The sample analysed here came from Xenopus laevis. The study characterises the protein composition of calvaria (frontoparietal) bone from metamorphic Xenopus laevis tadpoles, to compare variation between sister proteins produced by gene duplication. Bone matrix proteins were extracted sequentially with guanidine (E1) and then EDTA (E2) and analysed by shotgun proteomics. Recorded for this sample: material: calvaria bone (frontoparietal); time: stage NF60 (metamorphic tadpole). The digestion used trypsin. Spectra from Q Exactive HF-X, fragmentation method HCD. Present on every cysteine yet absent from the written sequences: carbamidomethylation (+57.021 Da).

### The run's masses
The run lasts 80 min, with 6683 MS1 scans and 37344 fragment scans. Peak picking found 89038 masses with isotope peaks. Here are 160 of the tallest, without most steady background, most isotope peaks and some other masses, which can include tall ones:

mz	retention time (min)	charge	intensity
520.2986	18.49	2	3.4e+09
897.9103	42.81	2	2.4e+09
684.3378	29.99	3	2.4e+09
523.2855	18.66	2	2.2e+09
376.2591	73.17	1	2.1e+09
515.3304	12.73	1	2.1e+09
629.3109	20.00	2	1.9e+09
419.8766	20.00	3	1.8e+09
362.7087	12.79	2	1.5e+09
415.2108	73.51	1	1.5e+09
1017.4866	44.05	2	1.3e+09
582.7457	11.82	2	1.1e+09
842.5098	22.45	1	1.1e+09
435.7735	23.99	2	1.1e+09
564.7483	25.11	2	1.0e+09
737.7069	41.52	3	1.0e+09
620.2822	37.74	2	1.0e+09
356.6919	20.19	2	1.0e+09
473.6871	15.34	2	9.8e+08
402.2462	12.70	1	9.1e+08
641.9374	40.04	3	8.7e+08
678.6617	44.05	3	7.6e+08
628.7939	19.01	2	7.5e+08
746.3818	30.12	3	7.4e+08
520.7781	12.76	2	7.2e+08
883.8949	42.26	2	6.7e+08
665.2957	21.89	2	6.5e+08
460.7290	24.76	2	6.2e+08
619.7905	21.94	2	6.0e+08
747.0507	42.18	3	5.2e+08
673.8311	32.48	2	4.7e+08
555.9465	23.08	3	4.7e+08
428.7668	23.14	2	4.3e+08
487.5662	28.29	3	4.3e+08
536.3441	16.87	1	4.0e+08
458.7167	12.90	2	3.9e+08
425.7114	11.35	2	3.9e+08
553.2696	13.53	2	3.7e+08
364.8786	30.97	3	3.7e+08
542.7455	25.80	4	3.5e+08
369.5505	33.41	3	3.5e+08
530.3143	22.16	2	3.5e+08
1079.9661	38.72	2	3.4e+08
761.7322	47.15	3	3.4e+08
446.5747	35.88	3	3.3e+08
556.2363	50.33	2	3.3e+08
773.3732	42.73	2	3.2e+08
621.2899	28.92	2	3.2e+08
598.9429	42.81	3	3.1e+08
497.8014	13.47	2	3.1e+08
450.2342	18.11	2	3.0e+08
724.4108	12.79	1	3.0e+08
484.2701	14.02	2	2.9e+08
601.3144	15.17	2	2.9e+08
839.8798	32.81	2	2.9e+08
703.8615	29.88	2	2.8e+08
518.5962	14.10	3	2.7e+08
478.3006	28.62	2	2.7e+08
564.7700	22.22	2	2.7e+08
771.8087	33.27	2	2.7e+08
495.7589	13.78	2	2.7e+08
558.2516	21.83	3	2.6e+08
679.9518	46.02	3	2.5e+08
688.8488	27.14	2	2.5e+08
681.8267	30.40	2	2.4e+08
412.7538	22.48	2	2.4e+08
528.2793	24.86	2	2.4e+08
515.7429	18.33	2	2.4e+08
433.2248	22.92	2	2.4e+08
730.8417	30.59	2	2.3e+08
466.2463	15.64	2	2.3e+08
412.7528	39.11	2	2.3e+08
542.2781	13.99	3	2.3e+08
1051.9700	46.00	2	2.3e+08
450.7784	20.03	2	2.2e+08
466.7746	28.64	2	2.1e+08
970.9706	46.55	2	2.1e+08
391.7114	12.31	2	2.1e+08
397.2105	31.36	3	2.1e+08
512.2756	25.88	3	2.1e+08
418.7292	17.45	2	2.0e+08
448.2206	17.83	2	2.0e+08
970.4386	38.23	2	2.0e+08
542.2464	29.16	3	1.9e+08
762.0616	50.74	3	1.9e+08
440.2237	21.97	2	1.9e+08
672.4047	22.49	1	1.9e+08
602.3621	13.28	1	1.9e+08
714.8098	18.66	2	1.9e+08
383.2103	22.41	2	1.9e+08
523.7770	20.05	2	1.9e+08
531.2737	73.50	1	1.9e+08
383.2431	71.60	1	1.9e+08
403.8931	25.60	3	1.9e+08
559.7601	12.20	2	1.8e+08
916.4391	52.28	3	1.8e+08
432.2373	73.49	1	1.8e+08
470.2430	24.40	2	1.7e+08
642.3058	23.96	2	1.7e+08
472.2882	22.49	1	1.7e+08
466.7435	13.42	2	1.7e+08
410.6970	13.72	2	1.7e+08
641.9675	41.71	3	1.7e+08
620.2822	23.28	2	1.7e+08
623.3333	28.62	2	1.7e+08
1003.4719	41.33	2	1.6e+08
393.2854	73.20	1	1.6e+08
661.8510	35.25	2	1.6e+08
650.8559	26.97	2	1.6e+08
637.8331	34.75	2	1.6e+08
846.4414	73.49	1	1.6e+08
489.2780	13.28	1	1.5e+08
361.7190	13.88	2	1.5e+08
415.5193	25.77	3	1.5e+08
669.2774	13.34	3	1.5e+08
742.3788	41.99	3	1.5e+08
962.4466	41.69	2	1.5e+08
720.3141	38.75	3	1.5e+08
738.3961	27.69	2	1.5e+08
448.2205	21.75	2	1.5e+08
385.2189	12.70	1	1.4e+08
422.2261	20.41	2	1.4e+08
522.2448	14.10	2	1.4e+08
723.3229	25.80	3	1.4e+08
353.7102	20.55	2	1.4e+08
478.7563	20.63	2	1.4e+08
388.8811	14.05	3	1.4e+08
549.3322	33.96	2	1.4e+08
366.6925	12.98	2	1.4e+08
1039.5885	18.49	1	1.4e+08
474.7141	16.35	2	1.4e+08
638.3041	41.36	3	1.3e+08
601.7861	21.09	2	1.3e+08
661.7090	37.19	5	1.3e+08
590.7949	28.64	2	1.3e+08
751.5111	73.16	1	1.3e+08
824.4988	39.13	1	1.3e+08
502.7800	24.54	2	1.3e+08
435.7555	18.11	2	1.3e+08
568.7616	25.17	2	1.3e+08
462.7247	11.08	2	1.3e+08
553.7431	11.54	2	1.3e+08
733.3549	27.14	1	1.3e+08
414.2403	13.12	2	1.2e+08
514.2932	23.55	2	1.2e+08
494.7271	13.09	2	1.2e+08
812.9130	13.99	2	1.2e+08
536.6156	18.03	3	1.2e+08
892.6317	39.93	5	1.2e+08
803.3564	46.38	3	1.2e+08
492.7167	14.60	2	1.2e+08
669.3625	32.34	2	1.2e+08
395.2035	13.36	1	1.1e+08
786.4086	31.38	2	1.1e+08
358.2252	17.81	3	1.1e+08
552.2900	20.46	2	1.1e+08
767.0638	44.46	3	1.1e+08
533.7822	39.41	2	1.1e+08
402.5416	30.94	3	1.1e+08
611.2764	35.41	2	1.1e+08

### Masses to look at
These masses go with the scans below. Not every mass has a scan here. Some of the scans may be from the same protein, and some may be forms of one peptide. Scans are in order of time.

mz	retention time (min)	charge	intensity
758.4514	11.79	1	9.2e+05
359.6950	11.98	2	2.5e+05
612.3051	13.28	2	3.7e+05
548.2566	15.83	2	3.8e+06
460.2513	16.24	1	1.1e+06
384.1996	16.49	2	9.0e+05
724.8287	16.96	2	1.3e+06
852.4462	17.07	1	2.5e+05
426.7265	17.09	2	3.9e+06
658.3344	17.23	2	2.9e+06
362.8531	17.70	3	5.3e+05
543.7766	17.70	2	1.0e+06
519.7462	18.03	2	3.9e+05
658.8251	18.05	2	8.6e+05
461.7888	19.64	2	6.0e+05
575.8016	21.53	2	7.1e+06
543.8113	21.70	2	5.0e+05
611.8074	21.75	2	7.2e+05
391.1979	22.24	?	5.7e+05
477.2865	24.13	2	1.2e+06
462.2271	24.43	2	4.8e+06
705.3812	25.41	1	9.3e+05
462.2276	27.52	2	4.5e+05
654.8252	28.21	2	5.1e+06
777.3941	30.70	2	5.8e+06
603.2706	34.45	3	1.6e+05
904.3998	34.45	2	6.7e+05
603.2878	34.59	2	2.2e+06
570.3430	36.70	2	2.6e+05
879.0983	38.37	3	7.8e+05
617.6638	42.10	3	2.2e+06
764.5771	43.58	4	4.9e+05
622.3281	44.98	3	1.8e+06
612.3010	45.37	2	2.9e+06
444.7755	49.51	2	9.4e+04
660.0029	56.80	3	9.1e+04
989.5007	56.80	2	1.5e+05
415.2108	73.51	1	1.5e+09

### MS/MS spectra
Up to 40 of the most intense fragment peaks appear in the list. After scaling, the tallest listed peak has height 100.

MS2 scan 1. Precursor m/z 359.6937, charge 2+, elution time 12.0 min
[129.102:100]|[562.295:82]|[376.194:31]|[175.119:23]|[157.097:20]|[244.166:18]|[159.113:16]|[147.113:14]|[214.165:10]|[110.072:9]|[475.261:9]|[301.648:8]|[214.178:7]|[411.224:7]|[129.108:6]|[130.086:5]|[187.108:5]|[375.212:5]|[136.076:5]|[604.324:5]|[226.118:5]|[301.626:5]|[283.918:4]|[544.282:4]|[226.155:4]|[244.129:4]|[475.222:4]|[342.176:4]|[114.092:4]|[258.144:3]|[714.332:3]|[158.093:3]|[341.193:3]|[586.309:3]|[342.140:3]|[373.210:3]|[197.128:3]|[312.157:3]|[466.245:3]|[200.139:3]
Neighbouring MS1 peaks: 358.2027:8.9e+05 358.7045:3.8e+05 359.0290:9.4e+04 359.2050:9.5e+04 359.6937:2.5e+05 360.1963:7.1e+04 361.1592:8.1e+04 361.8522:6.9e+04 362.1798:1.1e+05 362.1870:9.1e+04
Labelled peaks: 129.102 (a2), 157.097 (b2), 158.093 (y1-NH3), 159.113 (internal VS-CO), 175.119 (y1), 187.108 (internal VS), 226.118 (b3-H2O), 244.129 (b3), 373.210 (internal VSVS), 376.194 (y3), 475.261 (y4), 562.295 (y5)
Best match: GVSVSNR (0.45)

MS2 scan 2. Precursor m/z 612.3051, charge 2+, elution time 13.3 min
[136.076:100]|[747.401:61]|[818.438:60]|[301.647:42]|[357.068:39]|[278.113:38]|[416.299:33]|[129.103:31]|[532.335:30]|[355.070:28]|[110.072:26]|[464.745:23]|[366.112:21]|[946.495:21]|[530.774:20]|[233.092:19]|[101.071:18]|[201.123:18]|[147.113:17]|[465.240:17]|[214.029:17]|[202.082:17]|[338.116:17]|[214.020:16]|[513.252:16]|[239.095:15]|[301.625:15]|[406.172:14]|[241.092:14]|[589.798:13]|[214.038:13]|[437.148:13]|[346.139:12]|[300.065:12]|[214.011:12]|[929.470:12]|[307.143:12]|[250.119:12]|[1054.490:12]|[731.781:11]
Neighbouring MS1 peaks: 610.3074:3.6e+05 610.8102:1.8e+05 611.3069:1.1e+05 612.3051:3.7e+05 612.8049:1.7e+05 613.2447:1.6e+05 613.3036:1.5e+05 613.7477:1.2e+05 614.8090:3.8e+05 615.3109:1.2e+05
Labelled peaks: 101.071 (imm. Q), 129.103 (y1-H2O), 136.076 (imm. Y), 147.113 (y1), 250.119 (a2), 278.113 (b2), 406.172 (b3), 416.299 (y3), 464.745 (y8-H2O^2), 465.240 (y8-NH3^2), 530.774 (y9^2), 747.401 (y6), 818.438 (y7), 929.470 (y8-NH3), 946.495 (y8)
Best match: YNQASEDLRK (0.99)

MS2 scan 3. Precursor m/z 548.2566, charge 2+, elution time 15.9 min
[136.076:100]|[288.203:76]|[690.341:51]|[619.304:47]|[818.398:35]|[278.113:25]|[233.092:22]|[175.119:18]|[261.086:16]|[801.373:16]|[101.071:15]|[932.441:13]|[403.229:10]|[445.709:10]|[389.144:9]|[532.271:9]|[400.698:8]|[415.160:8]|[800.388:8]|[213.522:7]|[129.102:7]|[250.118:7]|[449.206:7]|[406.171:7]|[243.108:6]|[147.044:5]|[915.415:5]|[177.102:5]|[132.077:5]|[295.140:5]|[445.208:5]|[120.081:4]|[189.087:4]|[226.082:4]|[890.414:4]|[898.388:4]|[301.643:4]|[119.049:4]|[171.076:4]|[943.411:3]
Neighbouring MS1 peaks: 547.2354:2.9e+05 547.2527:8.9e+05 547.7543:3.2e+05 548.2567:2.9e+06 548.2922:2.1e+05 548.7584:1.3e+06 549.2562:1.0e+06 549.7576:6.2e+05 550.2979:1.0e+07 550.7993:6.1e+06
Against scan 2, the neutral mass is about 128.10 Da lighter. The peaks in common include scan 2's b2 and b3. Moved by the same mass: scan 2's y3 to 288.203 (y2 here), y6 to 619.304 (y5 here), y7 to 690.341 (y6 here), y8 to 818.398 (y7 here).
Labelled peaks: 101.071 (imm. Q), 136.076 (imm. Y), 175.119 (y1), 243.108 (internal NQ), 250.118 (a2), 261.086 (b2-NH3), 278.113 (b2), 288.203 (y2), 301.643 (y5-NH3^2), 389.144 (b3-NH3), 400.698 (y7-H2O^2), 403.229 (y3), 406.171 (b3), 532.271 (y4), 619.304 (y5), 690.341 (y6), 800.388 (y7-H2O), 801.373 (y7-NH3), 818.398 (y7), 915.415 (y8-NH3), 932.441 (y8)
Best match: YNQASEDLR (0.99)

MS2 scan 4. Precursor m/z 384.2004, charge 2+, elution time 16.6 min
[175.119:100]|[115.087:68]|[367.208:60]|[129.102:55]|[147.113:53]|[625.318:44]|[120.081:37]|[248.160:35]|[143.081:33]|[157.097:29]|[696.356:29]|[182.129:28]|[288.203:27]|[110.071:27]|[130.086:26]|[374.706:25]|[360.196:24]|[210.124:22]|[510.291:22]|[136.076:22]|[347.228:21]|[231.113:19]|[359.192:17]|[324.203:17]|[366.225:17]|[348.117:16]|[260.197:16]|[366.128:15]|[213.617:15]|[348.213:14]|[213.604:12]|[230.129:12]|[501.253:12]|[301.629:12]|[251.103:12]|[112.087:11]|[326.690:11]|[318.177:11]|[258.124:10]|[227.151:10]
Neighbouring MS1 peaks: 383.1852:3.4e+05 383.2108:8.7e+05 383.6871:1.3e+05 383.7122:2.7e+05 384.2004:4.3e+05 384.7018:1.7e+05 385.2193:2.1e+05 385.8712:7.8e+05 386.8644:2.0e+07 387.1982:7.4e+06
Labelled peaks: 115.087 (a2), 129.102 (y1-H2O), 130.086 (y1-NH3), 136.076 (imm. Y), 143.081 (b2), 147.113 (y1), 260.197 (y2), 347.228 (y3), 348.117 (internal DYS-H2O), 366.128 (internal DYS), 510.291 (y4), 625.318 (y5), 696.356 (y6)
Best match: AADYSLK (0.99)

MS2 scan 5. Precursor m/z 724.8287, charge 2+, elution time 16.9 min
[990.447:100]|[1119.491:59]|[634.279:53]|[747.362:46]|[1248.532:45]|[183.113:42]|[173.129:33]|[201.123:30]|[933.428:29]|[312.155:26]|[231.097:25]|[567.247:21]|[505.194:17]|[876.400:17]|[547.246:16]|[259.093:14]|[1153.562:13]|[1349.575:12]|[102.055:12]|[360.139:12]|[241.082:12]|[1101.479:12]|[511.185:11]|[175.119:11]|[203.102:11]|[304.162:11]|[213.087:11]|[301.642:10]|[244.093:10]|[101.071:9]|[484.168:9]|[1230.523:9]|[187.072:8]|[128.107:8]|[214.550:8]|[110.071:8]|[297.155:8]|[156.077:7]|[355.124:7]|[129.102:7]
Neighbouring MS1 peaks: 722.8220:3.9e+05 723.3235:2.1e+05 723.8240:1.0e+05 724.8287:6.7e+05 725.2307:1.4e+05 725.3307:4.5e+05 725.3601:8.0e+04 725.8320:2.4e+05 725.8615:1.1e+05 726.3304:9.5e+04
Labelled peaks: 102.055 (imm. E), 173.129 (a2), 175.119 (y1), 183.113 (b2-H2O), 187.072 (internal EG), 201.123 (b2), 203.102 (internal TE-CO), 213.087 (internal TE-H2O), 231.097 (internal TE), 241.082 (internal EE-H2O), 244.093 (internal NE), 259.093 (internal EE), 304.162 (y2), 312.155 (b3-H2O), 360.139 (internal TEE), 547.246 (y4), 634.279 (y5), 747.362 (y6), 876.400 (y7), 933.428 (y8), 990.447 (y9), 1101.479 (y10-H2O), 1119.491 (y10), 1230.523 (y11-H2O), 1248.532 (y11), 1349.575 (y12)
Best match: VTEEGGELSNEER (0.99)

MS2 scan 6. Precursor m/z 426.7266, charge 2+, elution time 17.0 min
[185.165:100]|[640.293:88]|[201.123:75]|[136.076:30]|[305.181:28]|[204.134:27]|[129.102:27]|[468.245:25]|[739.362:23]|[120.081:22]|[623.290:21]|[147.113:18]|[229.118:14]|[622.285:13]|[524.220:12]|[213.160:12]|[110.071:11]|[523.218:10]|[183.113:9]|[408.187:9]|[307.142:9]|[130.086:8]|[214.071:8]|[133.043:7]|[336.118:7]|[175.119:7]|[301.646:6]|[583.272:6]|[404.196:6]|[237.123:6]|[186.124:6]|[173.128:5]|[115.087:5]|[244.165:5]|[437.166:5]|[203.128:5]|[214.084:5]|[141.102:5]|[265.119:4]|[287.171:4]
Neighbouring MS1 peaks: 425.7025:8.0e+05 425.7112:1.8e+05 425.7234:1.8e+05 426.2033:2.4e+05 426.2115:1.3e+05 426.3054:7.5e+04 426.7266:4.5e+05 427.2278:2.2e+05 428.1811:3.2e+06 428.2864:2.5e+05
Labelled peaks: 129.102 (y1-H2O), 130.086 (y1-NH3), 136.076 (imm. Y), 147.113 (y1), 185.165 (a2), 186.124 (y2-H2O), 204.134 (y2), 213.160 (b2), 237.123 (internal YT-CO), 265.119 (internal YT), 287.171 (y3-H2O), 305.181 (y3), 336.118 (internal GDY), 437.166 (internal GDYT), 468.245 (y4), 583.272 (y5), 622.285 (y6-H2O), 640.293 (y6), 739.362 (y7)
Best match: LVGDYTGK (0.99)

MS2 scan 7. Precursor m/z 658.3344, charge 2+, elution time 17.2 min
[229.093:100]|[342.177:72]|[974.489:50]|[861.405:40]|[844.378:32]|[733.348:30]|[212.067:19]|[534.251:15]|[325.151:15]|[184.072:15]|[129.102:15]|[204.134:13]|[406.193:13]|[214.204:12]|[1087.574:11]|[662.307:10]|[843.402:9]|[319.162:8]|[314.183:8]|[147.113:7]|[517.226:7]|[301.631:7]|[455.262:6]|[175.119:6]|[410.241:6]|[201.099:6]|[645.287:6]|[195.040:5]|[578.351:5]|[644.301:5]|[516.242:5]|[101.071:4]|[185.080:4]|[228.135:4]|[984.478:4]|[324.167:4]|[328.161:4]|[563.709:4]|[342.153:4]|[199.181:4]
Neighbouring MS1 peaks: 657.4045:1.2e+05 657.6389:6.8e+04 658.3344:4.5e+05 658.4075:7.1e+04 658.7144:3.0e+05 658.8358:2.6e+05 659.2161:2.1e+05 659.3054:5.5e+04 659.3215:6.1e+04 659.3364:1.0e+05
Labelled peaks: 101.071 (imm. Q), 129.102 (y1-H2O), 147.113 (y1), 201.099 (a2), 204.134 (y2), 212.067 (b2-NH3), 228.135 (internal NL), 229.093 (b2), 314.183 (a3), 319.162 (y3), 324.167 (b3-H2O), 325.151 (b3-NH3), 328.161 (internal QAQ), 342.177 (b3), 406.193 (y4), 455.262 (b4), 516.242 (y5-H2O), 517.226 (y5-NH3), 534.251 (y5), 644.301 (y6-H2O), 645.287 (y6-NH3), 662.307 (y6), 733.348 (y7), 843.402 (y8-H2O), 844.378 (y8-NH3), 861.405 (y8), 974.489 (y9), 1087.574 (y10)
Best match: NNLIQAQQSDGK (0.99)

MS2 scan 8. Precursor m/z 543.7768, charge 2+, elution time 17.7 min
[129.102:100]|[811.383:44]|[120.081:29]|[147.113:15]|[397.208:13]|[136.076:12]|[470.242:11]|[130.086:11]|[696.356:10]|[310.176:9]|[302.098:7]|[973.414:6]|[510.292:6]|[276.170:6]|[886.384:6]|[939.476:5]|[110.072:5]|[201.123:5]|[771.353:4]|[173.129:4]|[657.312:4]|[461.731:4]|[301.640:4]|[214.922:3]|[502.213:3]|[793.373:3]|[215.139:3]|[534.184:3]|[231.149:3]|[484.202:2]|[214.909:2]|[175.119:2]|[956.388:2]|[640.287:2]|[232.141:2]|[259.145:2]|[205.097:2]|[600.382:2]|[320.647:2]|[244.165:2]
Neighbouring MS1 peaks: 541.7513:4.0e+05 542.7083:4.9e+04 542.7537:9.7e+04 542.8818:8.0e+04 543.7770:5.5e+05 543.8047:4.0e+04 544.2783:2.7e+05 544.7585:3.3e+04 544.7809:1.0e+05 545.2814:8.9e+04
Labelled peaks: 120.081 (imm. F), 129.102 (y1-H2O), 130.086 (y1-NH3), 136.076 (imm. Y), 147.113 (y1), 173.129 (internal IS-CO), 201.123 (internal IS), 259.145 (b2-NH3), 276.170 (b2), 302.098 (internal DGE), 310.176 (y2), 397.208 (y3), 461.731 (y8-NH3^2), 470.242 (y8^2), 510.292 (y4), 696.356 (y6), 793.373 (y7-H2O), 811.383 (y7), 939.476 (y8)
Best match: FKDGEISYK (0.99)

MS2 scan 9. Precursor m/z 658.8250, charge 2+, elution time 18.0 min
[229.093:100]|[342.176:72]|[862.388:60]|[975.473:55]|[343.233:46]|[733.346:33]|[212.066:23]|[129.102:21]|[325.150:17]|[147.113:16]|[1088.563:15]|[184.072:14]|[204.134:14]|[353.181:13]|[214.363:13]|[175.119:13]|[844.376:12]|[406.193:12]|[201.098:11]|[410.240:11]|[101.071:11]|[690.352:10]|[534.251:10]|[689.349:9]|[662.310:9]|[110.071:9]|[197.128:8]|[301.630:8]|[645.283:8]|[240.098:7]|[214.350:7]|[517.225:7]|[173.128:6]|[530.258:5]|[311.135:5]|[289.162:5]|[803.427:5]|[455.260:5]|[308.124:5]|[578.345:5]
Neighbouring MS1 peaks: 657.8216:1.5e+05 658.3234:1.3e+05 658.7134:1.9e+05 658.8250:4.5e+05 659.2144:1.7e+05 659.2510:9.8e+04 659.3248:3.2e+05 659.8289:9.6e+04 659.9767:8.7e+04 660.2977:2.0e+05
Against scan 7, the neutral mass is about 0.98 Da heavier. Recurring here: that scan's b3, b4, y1, y2, y4, y5, y6 and y7. Moved by the same mass: scan 7's y8 to 862.388, y9 to 975.473, y10 to 1088.563.
Labelled peaks: 101.071 (imm. Q), 129.102 (y1-H2O), 147.113 (y1), 201.098 (a2), 204.134 (y2), 212.066 (b2-NH3), 229.093 (b2), 325.150 (b3-NH3), 342.176 (b3), 406.193 (y4), 455.260 (b4), 517.225 (y5-NH3), 534.251 (y5), 645.283 (y6-NH3), 662.310 (y6), 733.346 (y7), 844.376 (y8-H2O), 862.388 (y8), 975.473 (y9), 1088.563 (y10)
Best match: NNLIQ[Deamidated]AQQSDGK (0.99)

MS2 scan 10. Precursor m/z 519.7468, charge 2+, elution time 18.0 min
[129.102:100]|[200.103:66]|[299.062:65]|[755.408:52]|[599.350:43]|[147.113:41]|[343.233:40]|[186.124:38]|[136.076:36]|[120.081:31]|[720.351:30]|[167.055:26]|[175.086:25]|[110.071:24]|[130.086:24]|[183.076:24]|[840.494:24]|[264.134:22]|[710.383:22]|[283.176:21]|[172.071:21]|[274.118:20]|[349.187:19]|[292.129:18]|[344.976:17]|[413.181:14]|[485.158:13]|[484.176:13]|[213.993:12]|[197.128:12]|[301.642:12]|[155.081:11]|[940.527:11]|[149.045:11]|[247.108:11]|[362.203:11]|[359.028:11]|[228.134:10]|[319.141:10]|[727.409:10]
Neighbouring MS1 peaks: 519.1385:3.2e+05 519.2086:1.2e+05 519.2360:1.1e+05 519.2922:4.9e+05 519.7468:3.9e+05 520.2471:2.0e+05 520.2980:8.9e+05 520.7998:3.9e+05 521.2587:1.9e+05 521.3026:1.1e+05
Labelled peaks: 120.081 (imm. F), 129.102 (y1-H2O), 130.086 (y1-NH3), 147.113 (y1), 172.071 (b2), 186.124 (y2-H2O), 319.141 (b3), 362.203 (y4), 720.351 (y8)
Best match: NGFGSVDASGK (0.90)

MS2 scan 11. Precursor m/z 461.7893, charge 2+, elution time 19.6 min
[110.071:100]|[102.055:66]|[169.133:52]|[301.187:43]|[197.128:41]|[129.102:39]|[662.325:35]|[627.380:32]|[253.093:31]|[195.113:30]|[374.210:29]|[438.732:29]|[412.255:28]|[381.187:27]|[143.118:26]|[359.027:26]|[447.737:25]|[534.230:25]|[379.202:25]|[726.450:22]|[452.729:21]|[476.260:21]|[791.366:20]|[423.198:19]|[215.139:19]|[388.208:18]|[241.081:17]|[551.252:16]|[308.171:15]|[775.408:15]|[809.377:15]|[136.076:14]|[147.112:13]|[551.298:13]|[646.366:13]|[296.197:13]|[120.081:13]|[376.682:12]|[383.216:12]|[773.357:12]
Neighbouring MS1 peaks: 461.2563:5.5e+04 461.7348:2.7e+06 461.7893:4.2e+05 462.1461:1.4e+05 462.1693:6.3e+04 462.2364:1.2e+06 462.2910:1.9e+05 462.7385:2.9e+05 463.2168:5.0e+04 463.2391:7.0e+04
Labelled peaks: 129.102 (y1-H2O), 147.112 (y1), 169.133 (a2), 197.128 (b2), 296.197 (b3), 301.187 (y3), 412.255 (y8^2), 627.380 (y6), 726.450 (y7)
Best match: VPVVVQPGK (0.99)

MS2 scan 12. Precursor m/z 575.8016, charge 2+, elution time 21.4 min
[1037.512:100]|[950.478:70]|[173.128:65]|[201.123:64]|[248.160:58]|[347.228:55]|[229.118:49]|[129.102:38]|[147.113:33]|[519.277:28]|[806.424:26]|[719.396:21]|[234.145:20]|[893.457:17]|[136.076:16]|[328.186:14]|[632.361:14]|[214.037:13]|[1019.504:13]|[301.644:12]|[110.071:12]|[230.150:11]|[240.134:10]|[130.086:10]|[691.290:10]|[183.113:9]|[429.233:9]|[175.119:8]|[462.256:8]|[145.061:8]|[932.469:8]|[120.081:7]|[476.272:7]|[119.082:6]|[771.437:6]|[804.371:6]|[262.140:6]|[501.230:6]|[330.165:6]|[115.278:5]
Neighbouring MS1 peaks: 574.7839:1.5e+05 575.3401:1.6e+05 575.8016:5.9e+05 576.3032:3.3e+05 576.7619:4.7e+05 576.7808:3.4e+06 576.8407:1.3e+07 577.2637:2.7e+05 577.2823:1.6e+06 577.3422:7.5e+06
Labelled peaks: 129.102 (y1-H2O), 130.086 (y1-NH3), 145.061 (internal SG), 147.113 (y1), 173.128 (a2), 183.113 (b2-H2O), 201.123 (b2), 229.118 (internal DI), 230.150 (a3), 234.145 (y2), 240.134 (b3-H2O), 347.228 (y3), 462.256 (y4), 501.230 (b6-H2O), 519.277 (y5), 632.361 (y6), 719.396 (y7), 804.371 (b9), 806.424 (y8), 893.457 (y9), 932.469 (y10-H2O), 950.478 (y10), 1019.504 (y11-H2O), 1037.512 (y11)
Best match: ISGSSSLGDISK (0.99)

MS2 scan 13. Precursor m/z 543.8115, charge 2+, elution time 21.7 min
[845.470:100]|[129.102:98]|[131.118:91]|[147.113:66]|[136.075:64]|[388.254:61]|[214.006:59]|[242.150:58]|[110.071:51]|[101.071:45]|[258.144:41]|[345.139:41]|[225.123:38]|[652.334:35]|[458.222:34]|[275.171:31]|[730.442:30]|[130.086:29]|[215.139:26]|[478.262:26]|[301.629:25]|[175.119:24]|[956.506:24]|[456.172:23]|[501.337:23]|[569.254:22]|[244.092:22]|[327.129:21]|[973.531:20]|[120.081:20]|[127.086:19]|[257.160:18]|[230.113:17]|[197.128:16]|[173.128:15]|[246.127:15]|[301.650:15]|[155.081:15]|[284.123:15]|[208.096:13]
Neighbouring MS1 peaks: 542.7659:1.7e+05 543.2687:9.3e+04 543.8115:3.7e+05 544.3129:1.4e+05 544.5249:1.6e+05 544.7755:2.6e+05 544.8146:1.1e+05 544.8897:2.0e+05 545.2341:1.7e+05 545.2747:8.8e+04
Labelled peaks: 101.071 (imm. Q), 129.102 (y1-H2O), 130.086 (y1-NH3), 147.113 (y1), 225.123 (b2-NH3), 230.113 (internal TQ), 242.150 (b2), 244.092 (internal QD), 257.160 (y2-H2O), 258.144 (y2-NH3), 275.171 (y2), 327.129 (internal QDT-H2O), 345.139 (internal QDT), 388.254 (y3), 458.222 (b4), 478.262 (y8-H2O^2), 501.337 (y4), 569.254 (b5-NH3), 730.442 (y6), 845.470 (y7), 956.506 (y8-NH3), 973.531 (y8)
Best match: LQDTQILQK (0.99)

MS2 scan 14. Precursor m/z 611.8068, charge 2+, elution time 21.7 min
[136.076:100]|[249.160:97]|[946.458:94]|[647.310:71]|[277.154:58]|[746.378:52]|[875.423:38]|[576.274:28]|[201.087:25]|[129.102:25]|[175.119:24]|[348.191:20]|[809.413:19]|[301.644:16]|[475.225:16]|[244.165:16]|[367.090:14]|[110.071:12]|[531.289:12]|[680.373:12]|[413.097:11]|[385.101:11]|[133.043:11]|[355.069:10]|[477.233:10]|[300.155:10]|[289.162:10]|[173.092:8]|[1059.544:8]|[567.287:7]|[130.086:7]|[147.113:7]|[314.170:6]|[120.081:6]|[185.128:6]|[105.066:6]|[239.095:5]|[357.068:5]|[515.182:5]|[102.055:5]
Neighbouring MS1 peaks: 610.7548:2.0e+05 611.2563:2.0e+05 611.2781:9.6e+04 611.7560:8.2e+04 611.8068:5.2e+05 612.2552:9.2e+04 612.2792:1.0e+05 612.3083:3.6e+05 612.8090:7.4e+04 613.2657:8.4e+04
Labelled peaks: 102.055 (imm. E), 136.076 (imm. Y), 173.092 (internal AT), 175.119 (y1), 185.128 (internal LA), 201.087 (internal AE), 249.160 (a2), 277.154 (b2), 289.162 (y2), 300.155 (internal AEV), 314.170 (internal LAE), 348.191 (b3), 475.225 (y4), 477.233 (b4), 576.274 (y5), 647.310 (y6), 746.378 (y7), 875.423 (y8), 946.458 (y9), 1059.544 (y10)
Best match: YLAEVATGENR (0.99)

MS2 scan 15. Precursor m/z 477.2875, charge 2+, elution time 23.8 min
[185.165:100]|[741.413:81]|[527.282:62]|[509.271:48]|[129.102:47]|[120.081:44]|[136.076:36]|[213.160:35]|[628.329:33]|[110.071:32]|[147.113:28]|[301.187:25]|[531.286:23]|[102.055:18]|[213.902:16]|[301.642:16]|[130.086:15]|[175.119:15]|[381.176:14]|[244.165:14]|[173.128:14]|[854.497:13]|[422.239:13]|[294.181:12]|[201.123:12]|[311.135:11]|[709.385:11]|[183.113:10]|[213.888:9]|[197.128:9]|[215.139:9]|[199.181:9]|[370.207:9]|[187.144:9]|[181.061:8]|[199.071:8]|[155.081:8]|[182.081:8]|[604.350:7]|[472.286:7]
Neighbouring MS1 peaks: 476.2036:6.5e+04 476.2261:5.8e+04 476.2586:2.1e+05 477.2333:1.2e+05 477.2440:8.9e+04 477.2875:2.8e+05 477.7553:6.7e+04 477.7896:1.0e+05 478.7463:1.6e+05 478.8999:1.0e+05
Labelled peaks: 102.055 (imm. E), 129.102 (y1-H2O), 130.086 (y1-NH3), 147.113 (y1), 155.081 (internal GP), 185.165 (a2), 187.144 (internal IT-CO), 197.128 (internal IT-H2O), 213.160 (b2), 215.139 (internal IT), 244.165 (y2), 301.187 (y3), 381.176 (internal PEGP), 509.271 (y5-H2O), 527.282 (y5), 628.329 (y6), 741.413 (y7), 854.497 (y8)
Best match: VIITPEGPK (0.99)

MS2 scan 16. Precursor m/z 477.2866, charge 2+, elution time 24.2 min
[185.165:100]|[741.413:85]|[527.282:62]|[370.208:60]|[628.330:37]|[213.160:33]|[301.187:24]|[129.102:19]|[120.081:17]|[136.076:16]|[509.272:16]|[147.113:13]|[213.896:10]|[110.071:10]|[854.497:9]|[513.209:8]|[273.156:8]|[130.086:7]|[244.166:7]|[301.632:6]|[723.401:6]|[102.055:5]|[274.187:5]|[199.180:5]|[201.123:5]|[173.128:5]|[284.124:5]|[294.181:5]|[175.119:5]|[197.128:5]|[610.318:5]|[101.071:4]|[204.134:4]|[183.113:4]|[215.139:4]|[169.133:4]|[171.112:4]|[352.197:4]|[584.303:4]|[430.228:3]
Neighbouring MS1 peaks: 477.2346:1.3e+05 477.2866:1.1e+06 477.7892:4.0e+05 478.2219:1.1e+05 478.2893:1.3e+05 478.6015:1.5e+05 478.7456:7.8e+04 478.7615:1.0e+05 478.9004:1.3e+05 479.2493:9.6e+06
The same precursor as scan 15 and at about the same time. Shared peaks include scan 15's b2, y1, y2, y3, y5, y6, y7 and y8.
Labelled peaks: 102.055 (imm. E), 129.102 (y1-H2O), 130.086 (y1-NH3), 147.113 (y1), 185.165 (a2), 197.128 (internal IT-H2O), 213.160 (b2), 215.139 (internal IT), 244.166 (y2), 284.124 (internal PEG), 301.187 (y3), 430.228 (y4), 509.272 (y5-H2O), 527.282 (y5), 610.318 (y6-H2O), 628.330 (y6), 723.401 (y7-H2O), 741.413 (y7), 854.497 (y8)
Best match: VIITPEGPK (0.99)

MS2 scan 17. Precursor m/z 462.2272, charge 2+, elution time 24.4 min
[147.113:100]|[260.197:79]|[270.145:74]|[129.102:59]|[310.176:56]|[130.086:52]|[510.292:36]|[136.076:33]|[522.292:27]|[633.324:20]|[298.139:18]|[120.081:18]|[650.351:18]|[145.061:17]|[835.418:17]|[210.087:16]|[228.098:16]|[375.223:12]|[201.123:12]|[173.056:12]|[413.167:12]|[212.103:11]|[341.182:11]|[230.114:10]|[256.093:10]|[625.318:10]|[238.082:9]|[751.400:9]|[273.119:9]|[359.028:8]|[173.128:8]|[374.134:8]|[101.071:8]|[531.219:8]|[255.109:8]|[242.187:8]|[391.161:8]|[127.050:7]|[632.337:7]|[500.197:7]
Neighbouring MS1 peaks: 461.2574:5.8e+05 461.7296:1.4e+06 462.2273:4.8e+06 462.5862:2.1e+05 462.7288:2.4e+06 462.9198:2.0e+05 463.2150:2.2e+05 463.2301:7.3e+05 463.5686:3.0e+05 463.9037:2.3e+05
Labelled peaks: 101.071 (imm. Q), 120.081 (imm. F), 129.102 (y1-H2O), 130.086 (y1-NH3), 145.061 (a2), 147.113 (y1), 173.056 (b2), 212.103 (internal TQ-H2O), 230.114 (internal TQ), 242.187 (y2-H2O), 256.093 (b3-H2O), 260.197 (y2), 375.223 (y3), 391.161 (internal QFD), 522.292 (y4), 531.219 (b5-H2O), 632.337 (y5-H2O), 633.324 (y5-NH3), 650.351 (y5), 751.400 (y6)
Best match: DGTQFDIK (0.99)

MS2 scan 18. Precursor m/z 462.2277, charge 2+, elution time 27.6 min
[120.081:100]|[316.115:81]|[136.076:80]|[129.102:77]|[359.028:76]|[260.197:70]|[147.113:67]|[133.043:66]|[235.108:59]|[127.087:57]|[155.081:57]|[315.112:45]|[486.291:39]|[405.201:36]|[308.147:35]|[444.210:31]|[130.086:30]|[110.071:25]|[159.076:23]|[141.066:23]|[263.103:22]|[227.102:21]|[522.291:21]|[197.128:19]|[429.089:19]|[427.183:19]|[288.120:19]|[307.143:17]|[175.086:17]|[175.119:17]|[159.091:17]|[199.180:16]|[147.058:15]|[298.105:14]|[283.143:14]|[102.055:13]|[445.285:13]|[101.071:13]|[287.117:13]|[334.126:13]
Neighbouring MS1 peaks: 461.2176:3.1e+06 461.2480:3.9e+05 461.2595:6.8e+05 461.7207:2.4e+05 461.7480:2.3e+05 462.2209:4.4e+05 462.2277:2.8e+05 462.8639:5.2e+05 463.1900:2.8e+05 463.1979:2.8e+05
The same precursor as scan 17, but 3 min later. The peaks in common include that scan's y1, y2 and y4.
Labelled peaks: 101.071 (imm. Q), 120.081 (imm. F), 129.102 (y1-H2O), 130.086 (y1-NH3), 147.113 (y1), 260.197 (y2), 522.291 (y4)
Best match: DGTQFDIK (0.90)

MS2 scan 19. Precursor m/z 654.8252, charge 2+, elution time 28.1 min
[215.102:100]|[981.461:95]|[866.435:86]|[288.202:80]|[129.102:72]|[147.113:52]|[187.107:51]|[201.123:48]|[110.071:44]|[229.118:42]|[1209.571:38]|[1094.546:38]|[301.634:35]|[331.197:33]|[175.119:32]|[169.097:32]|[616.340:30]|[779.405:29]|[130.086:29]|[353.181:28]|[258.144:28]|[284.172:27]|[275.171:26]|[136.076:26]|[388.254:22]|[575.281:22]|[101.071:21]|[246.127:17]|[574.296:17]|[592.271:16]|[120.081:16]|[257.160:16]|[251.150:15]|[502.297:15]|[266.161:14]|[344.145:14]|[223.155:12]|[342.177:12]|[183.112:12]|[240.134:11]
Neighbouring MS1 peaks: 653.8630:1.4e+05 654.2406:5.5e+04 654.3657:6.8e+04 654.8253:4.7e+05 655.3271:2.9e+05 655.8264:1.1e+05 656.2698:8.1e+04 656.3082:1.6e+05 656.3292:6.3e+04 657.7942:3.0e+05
Labelled peaks: 101.071 (imm. Q), 129.102 (y1-H2O), 130.086 (y1-NH3), 136.076 (imm. Y), 147.113 (y1), 187.107 (a2), 201.123 (internal DL-CO), 215.102 (b2), 229.118 (internal DL), 257.160 (y2-H2O), 258.144 (y2-NH3), 275.171 (y2), 342.177 (internal NNI), 344.145 (internal DLD), 388.254 (y3), 502.297 (y4), 616.340 (y5), 779.405 (y6), 866.435 (y7), 981.461 (y8), 1094.546 (y9), 1209.571 (y10)
Best match: VDLDSYNNIQK (0.99)

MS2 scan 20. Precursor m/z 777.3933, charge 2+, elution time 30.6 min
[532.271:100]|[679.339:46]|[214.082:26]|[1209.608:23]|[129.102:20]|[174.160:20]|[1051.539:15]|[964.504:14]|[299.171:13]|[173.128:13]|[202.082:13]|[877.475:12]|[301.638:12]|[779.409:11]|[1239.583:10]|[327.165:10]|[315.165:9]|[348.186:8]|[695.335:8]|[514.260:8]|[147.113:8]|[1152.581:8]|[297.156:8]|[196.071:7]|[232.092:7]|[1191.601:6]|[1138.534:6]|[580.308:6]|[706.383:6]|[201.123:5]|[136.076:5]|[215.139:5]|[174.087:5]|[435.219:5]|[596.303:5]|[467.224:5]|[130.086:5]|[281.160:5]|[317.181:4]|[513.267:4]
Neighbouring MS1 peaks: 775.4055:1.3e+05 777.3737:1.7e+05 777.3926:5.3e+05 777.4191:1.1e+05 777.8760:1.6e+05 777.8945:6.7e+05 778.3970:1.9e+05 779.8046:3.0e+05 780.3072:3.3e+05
Labelled peaks: 129.102 (y1-H2O), 130.086 (y1-NH3), 147.113 (y1), 173.128 (internal SI-CO), 201.123 (internal SI), 202.082 (internal GSG), 214.082 (b3-H2O), 232.092 (b3), 327.165 (b4-H2O), 348.186 (y4), 435.219 (y5), 514.260 (y6-H2O), 532.271 (y6), 596.303 (y13-H2O^2), 679.339 (y7), 877.475 (y9), 964.504 (y10), 1051.539 (y11), 1152.581 (y12), 1191.601 (y13-H2O), 1209.608 (y13)
Best match: GSSIGTSSVVFPSGSGK (0.99)

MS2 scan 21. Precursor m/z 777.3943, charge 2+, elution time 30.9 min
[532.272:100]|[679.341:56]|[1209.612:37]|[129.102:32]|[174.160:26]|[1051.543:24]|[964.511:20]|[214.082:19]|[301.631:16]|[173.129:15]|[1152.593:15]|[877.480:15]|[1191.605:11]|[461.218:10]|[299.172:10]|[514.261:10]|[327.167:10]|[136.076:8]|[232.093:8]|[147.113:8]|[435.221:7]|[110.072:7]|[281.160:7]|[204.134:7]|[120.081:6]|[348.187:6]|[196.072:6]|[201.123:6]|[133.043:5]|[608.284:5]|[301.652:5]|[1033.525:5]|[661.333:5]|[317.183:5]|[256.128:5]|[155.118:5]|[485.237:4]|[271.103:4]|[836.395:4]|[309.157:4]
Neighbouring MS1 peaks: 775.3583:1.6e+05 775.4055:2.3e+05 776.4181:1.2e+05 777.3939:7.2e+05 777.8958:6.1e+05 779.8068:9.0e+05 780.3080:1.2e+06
The same precursor as scan 20 and at about the same time. The peaks in common include that scan's y5, y6, y7, y9, y10, y11, y12 and y13.
Labelled peaks: 120.081 (imm. F), 129.102 (y1-H2O), 147.113 (y1), 173.129 (internal SI-CO), 201.123 (internal SI), 204.134 (y2), 214.082 (b3-H2O), 232.093 (b3), 327.167 (b4-H2O), 348.187 (y4), 435.221 (y5), 485.237 (b6-H2O), 514.261 (y6-H2O), 532.272 (y6), 661.333 (y7-H2O), 679.341 (y7), 877.480 (y9), 964.511 (y10), 1033.525 (y11-H2O), 1051.543 (y11), 1152.593 (y12), 1191.605 (y13-H2O), 1209.612 (y13)
Best match: GSSIGTSSVVFPSGSGK (0.99)

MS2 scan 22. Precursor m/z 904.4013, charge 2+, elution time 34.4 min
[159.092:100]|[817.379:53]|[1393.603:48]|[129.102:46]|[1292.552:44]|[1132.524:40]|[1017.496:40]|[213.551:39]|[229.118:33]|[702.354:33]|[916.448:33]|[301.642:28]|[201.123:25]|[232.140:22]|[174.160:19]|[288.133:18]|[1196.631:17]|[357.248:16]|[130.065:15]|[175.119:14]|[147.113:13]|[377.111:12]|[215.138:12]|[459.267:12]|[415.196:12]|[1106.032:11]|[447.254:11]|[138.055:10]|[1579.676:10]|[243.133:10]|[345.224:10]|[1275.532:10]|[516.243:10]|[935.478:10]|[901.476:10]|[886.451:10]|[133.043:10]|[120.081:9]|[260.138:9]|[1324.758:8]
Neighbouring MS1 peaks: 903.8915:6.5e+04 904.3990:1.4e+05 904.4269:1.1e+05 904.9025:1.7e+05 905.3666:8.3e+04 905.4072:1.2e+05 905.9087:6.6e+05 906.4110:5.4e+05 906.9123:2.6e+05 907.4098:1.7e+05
Labelled peaks: 133.043 (imm. C(cam)), 159.092 (imm. W), 175.119 (y1), 201.123 (a2), 229.118 (b2), 232.140 (y2), 260.138 (internal WT-CO), 288.133 (internal WT), 345.224 (y3), 377.111 (internal TCD), 415.196 (b3), 459.267 (y4), 516.243 (b4), 702.354 (y6), 817.379 (y7), 916.448 (y8), 1017.496 (y9), 1132.524 (y10), 1275.532 (y11-NH3), 1292.552 (y11), 1393.603 (y12), 1579.676 (y13)
Best match: VEWTCDTVDNENLGR (0.99)

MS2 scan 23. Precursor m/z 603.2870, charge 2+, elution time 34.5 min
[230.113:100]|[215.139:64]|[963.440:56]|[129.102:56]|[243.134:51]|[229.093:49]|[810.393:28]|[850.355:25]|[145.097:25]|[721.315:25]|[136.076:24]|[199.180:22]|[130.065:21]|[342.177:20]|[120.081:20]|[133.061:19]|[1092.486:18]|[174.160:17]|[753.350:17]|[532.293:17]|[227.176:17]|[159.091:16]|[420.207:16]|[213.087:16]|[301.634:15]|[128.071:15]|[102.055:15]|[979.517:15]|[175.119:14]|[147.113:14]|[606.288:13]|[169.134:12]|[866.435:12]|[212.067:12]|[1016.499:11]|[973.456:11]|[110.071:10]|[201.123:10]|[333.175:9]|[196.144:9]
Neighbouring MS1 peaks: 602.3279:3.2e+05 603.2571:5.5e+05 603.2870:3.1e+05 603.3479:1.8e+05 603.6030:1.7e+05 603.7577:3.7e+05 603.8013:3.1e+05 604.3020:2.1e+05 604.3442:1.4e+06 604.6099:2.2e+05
Labelled peaks: 102.055 (imm. E), 129.102 (y1-H2O), 147.113 (y1), 159.091 (imm. W), 215.139 (a2), 243.134 (b2), 333.175 (y3), 420.207 (y4), 606.288 (y5), 721.315 (y6), 850.355 (y7), 963.440 (y8), 1092.486 (y9)
Best match: IELEDWSGEK (0.99)

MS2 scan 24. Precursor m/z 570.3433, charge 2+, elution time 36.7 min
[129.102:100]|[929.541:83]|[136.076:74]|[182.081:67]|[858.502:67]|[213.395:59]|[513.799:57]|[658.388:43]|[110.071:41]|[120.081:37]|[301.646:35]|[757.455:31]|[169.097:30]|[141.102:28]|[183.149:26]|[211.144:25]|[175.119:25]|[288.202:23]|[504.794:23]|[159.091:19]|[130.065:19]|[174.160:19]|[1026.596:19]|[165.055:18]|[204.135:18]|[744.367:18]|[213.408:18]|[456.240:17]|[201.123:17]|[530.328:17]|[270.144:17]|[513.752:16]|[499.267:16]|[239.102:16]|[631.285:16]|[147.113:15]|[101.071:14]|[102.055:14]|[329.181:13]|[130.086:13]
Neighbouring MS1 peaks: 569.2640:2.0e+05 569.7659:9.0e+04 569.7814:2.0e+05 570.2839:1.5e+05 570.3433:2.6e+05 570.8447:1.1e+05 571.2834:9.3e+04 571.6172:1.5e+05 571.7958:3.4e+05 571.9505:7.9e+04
Labelled peaks: 101.071 (imm. Q), 102.055 (imm. E), 175.119 (y1), 183.149 (a2), 211.144 (b2), 270.144 (internal PAT), 288.202 (y2), 329.181 (internal TVQ), 504.794 (y9-H2O^2), 513.799 (y9^2), 530.328 (y4), 658.388 (y5), 757.455 (y6), 858.502 (y7), 929.541 (y8), 1026.596 (y9)
Best match: LPATVQLELR (0.99)

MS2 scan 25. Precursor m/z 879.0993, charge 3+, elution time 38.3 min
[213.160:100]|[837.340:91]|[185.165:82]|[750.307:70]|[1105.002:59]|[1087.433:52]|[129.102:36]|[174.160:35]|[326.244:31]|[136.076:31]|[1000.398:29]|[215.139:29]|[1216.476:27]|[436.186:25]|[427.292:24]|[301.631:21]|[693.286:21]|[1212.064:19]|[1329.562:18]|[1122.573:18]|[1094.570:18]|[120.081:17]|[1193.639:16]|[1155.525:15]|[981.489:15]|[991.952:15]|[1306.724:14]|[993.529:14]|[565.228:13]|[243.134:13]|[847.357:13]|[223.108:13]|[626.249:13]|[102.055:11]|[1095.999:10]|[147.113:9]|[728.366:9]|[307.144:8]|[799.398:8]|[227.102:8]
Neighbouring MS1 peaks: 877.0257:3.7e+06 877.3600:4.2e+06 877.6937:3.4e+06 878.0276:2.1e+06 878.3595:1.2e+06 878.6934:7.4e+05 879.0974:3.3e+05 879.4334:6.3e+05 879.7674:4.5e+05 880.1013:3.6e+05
Labelled peaks: 102.055 (imm. E), 129.102 (y1-H2O), 136.076 (imm. Y), 147.113 (y1), 185.165 (a2), 213.160 (b2), 215.139 (internal IT), 227.102 (internal PE), 243.134 (internal EI), 326.244 (b3), 427.292 (b4), 436.186 (y3), 565.228 (y4), 693.286 (y6), 750.307 (y7), 837.340 (y8), 991.952 (y18^2), 1000.398 (y9), 1087.433 (y10), 1095.999 (y20-H2O^2), 1105.002 (y20^2), 1155.525 (y21^2), 1193.639 (b11), 1212.064 (y22^2), 1216.476 (y11), 1306.724 (b12), 1329.562 (y12)
Best match: VIITPEGPKEEIIESYSGGAECEK (0.99)

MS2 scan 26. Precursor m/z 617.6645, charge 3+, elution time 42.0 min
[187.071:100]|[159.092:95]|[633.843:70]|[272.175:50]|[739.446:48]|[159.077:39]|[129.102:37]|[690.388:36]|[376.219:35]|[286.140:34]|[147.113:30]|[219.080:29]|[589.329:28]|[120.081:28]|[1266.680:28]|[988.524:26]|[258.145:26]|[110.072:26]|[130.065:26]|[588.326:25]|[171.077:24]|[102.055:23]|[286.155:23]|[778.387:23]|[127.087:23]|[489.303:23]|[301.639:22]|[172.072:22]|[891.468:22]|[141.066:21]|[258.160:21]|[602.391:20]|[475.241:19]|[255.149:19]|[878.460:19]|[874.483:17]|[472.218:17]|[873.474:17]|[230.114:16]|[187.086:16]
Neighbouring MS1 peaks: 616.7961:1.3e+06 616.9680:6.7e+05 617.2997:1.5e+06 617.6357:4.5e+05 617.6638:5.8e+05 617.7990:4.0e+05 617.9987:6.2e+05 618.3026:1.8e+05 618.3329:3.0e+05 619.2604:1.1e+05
Labelled peaks: 102.055 (imm. E), 110.072 (imm. H), 129.102 (y1-H2O), 147.113 (y1), 159.077 (a2), 159.092 (imm. W), 172.072 (internal GN), 187.071 (b2), 230.114 (internal TQ), 258.145 (a3), 258.160 (internal VW-CO), 286.140 (b3), 286.155 (internal VW), 376.219 (y3), 472.218 (b4), 489.303 (y4), 602.391 (y5), 633.843 (y11^2), 690.388 (y12^2), 739.446 (y6), 1266.680 (y11)
Best match: GEVWLGNENIHLLTQK (0.99)

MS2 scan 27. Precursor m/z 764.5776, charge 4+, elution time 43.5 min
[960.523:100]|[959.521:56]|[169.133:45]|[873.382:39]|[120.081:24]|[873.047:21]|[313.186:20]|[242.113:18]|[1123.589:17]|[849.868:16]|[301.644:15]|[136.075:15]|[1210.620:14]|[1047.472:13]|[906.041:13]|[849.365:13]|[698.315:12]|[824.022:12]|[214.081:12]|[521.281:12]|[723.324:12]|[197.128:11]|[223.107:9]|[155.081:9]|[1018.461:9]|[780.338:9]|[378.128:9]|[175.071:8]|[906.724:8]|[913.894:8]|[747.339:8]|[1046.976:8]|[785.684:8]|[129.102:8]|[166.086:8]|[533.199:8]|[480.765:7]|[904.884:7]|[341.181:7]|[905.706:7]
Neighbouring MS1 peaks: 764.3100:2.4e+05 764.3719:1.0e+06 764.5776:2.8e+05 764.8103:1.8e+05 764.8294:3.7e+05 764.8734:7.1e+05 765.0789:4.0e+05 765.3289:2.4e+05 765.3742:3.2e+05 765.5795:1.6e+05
Labelled peaks: 120.081 (imm. F), 242.113 (b3), 313.186 (a4), 341.181 (b4), 521.281 (y4), 723.324 (y12-H3PO4^2), 849.365 (y14-H3PO4^2), 849.868 (y14-H3PO4^2 13C), 905.706 (y22^3), 906.041 (y22^3 13C), 1018.461 (y17-H3PO4^2), 1046.976 (y18-H3PO4^2), 1047.472 (y18-H3PO4^2 13C)
Best match: SGPVFDDFGPIQHDNS[Phospho]EEDRPDFQAR (0.80)

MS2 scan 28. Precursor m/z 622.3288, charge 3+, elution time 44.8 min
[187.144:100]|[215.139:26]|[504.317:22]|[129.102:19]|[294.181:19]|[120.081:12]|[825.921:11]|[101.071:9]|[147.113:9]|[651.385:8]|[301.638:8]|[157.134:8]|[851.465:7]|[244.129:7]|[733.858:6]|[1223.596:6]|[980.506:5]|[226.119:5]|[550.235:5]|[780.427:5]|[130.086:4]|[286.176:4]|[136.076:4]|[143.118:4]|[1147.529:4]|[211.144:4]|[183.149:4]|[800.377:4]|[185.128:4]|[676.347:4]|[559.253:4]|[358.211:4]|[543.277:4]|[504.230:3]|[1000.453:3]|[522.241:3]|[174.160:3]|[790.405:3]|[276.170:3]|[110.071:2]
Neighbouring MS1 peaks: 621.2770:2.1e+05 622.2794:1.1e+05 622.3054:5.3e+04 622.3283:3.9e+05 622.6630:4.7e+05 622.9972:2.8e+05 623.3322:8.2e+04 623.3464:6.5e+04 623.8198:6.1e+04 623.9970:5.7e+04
Labelled peaks: 101.071 (imm. Q), 120.081 (imm. F), 129.102 (y1-H2O), 130.086 (y1-NH3), 147.113 (y1), 157.134 (internal LA-CO), 183.149 (internal PI-CO), 185.128 (internal LA), 187.144 (a2), 211.144 (internal PI), 215.139 (b2), 244.129 (internal DK), 276.170 (y2-H2O), 286.176 (b3), 294.181 (y2), 358.211 (internal FPI), 504.317 (y4), 543.277 (b10^2), 651.385 (y5), 676.347 (y11^2), 733.858 (y12^2), 780.427 (y6), 790.405 (y13^2), 825.921 (y14^2), 851.465 (y7), 980.506 (y8), 1223.596 (y10)
Best match: TLALDKDQEAEFPIFK (0.99)

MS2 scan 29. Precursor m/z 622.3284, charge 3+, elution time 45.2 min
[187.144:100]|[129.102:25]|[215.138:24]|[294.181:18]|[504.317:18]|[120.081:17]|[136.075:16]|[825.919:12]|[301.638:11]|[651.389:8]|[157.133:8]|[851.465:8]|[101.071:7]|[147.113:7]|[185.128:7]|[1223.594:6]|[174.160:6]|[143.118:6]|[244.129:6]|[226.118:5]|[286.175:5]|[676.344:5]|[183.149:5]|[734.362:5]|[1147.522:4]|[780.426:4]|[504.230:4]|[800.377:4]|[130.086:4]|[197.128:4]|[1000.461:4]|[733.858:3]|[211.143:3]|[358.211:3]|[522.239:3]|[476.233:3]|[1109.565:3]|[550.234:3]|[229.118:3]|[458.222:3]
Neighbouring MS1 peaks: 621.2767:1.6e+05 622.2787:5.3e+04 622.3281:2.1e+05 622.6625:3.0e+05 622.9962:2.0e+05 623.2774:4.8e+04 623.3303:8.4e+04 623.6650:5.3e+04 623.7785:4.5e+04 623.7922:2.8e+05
Same precursor as scan 28 and at about the same time. Recurring here: scan 28's y4, y5, y6, y7, y10, y11^2, y12^2 and y14^2.
Labelled peaks: 101.071 (imm. Q), 120.081 (imm. F), 129.102 (y1-H2O), 130.086 (y1-NH3), 147.113 (y1), 157.133 (internal LA-CO), 183.149 (internal PI-CO), 185.128 (internal LA), 187.144 (a2), 197.128 (b2-H2O), 211.143 (internal PI), 215.138 (b2), 229.118 (internal LD), 244.129 (internal DK), 286.175 (b3), 294.181 (y2), 358.211 (internal FPI), 504.317 (y4), 651.389 (y5), 676.344 (y11^2), 733.858 (y12^2), 734.362 (y12^2 13C), 780.426 (y6), 825.919 (y14^2), 851.465 (y7), 1223.594 (y10)
Best match: TLALDKDQEAEFPIFK (0.99)

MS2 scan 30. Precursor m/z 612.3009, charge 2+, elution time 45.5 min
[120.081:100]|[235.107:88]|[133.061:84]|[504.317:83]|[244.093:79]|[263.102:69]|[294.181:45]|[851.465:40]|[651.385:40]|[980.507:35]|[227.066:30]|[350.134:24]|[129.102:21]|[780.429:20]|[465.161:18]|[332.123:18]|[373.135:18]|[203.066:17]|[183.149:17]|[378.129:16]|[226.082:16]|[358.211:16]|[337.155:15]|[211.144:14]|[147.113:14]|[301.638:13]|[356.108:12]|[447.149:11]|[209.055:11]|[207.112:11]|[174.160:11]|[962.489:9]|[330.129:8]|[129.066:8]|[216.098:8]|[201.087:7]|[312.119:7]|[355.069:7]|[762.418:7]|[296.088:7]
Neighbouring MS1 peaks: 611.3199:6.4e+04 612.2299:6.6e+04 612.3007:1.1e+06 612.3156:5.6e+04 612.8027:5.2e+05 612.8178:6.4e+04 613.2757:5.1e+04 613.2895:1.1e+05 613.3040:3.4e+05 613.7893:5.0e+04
Against scan 29, the neutral mass is about 641.38 Da lighter. The peaks in common include that scan's y1, y2, y4, y5, y6 and y7.
Labelled peaks: 120.081 (imm. F), 129.102 (y1-H2O), 147.113 (y1), 183.149 (internal PI-CO), 201.087 (internal EA), 211.144 (internal PI), 216.098 (a2), 226.082 (b2-H2O), 227.066 (b2-NH3), 244.093 (b2), 294.181 (y2), 312.119 (internal EAE-H2O), 330.129 (internal EAE), 356.108 (b3-NH3), 358.211 (internal FPI), 373.135 (b3), 504.317 (y4), 651.385 (y5), 762.418 (y6-H2O), 780.429 (y6), 851.465 (y7), 962.489 (y8-H2O), 980.507 (y8)
Best match: DQEAEFPIFK (0.99)

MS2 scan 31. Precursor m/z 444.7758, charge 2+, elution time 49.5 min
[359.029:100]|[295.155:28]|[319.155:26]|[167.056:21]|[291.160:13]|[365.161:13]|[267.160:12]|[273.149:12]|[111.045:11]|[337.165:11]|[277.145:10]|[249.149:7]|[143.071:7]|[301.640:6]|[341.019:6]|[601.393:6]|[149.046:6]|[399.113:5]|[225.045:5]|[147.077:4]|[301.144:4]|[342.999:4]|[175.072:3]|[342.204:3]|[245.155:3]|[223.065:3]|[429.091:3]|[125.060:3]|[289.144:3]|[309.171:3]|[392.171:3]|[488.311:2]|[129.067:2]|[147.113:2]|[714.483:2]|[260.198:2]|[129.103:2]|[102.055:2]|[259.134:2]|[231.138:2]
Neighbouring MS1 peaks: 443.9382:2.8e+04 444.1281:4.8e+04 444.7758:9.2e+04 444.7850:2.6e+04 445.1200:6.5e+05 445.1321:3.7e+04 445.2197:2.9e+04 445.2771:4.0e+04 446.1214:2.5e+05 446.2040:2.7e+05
Labelled peaks: 129.103 (y1-H2O), 147.077 (a2), 147.113 (y1), 175.072 (b2), 260.198 (y2), 488.311 (y4), 601.393 (y5), 714.483 (y6)
Best match: SSLLDILK (0.90)

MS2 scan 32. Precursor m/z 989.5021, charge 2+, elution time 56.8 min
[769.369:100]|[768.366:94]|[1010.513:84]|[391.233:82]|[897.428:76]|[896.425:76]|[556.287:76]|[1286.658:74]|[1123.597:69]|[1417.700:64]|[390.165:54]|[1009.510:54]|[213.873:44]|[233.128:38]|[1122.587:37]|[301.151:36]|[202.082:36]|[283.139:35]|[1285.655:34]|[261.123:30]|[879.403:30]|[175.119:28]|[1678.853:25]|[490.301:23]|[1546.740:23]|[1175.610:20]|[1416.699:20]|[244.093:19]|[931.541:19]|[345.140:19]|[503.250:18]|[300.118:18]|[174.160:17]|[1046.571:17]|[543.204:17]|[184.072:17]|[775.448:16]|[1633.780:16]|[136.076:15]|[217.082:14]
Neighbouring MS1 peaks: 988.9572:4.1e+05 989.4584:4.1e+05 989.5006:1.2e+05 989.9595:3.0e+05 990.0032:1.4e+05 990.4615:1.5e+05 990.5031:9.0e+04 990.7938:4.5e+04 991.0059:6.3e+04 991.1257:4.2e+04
Labelled peaks: 136.076 (imm. Y), 184.072 (b2-H2O), 202.082 (b2), 283.139 (b3-H2O), 301.151 (b3), 391.233 (y3), 490.301 (y4), 775.448 (y6), 931.541 (y8), 1046.571 (y9), 1175.610 (y10)
Best match: NSVPYEIEN[Deamidated]GVVWVPFK (0.99)

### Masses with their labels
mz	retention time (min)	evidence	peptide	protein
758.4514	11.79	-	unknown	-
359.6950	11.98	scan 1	GVSVSNR (only a guess)	prkcsh.L, if the peptide is right
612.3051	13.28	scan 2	YNQASEDLRK	fga.S
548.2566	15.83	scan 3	YNQASEDLR	fga.S
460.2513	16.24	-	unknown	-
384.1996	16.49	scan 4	AADYSLK	fga.S
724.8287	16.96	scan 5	VTEEGGELSNEER	ywhaz
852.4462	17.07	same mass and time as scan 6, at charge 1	LVGDYTGK	fga.S
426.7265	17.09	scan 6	LVGDYTGK	fga.S
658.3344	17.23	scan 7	NNLIQAQQSDGK	fga.S
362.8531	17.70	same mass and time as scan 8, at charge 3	FKDGEISYK	fga.S
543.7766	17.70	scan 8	FKDGEISYK	fga.S
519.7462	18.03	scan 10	NGFGSVDASGK	fga.S
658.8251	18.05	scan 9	NNLIQ[Deamidated]AQQSDGK	fga.S
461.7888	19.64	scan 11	VPVVVQPGK	A.superbus venom factor 1 (A0A8J1MSQ9)
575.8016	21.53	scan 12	ISGSSSLGDISK	fga.S
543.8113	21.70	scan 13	LQDTQILQK	A.superbus venom factor 1 (A0A8J1MSQ9)
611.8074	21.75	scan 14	YLAEVATGENR	a variant or close relative of ywhaz
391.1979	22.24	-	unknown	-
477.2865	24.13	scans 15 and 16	VIITPEGPK	fga.S
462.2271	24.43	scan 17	DGTQFDIK	fga.S
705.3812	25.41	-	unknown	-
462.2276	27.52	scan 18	DGTQFDIK	fga.S
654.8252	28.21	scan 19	VDLDSYNNIQK	fga.S
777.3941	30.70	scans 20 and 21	GSSIGTSSVVFPSGSGK	fga.S
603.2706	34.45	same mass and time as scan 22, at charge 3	VEWTCDTVDNENLGR	ppp1r11
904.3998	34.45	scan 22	VEWTCDTVDNENLGR	ppp1r11
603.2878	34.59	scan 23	IELEDWSGEK	fga.S
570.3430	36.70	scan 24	LPATVQLELR	A.superbus venom factor 1 (A0A8J1MSQ9)
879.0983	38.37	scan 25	VIITPEGPKEEIIESYSGGAECEK	fga.S
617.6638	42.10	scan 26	GEVWLGNENIHLLTQK	fga.S
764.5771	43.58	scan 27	SGPVFDDFGPIQHDNS[Phospho]EEDRPDFQAR (uncertain)	fga.S, if the peptide is right
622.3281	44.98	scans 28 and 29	TLALDKDQEAEFPIFK	fga.S
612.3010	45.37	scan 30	DQEAEFPIFK	fga.S
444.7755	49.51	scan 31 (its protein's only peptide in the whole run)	SSLLDILK	Transcobalamin-2 (Q3KPL5) (rests on one peptide)
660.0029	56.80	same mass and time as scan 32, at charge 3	NSVPYEIEN[Deamidated]GVVWVPFK	fga.S
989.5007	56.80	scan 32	NSVPYEIEN[Deamidated]GVVWVPFK	fga.S
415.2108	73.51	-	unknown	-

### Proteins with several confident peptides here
- Scans 2, 3, 4, 6, 7, 8, 9, 10, 12, 15, 16, 17, 18, 19, 20, 21, 23, 25, 26, 28, 29, 30 and 32: 18 peptides of Fga-prov protein (fga.S, Q7ZTR1). These scans cover residues 93-101, 116-137, 193-203, 239-254, 272-288, 329-352, 374-385, 473-480, 517-524, 588-614, 620-629 and 724-747 of its 760 residues. Scan 27 may belong here too.
- Scans 5 and 14: 2 peptides of 14-3-3 protein zeta (ywhaz, Q91896) or of its close relatives.
- Scans 11, 13 and 24: 3 peptides of A.superbus venom factor 1 (LOC108703502, A0A8J1MSQ9). These scans cover residues 378-386, 565-574 and 1192-1200 of its 1652 residues.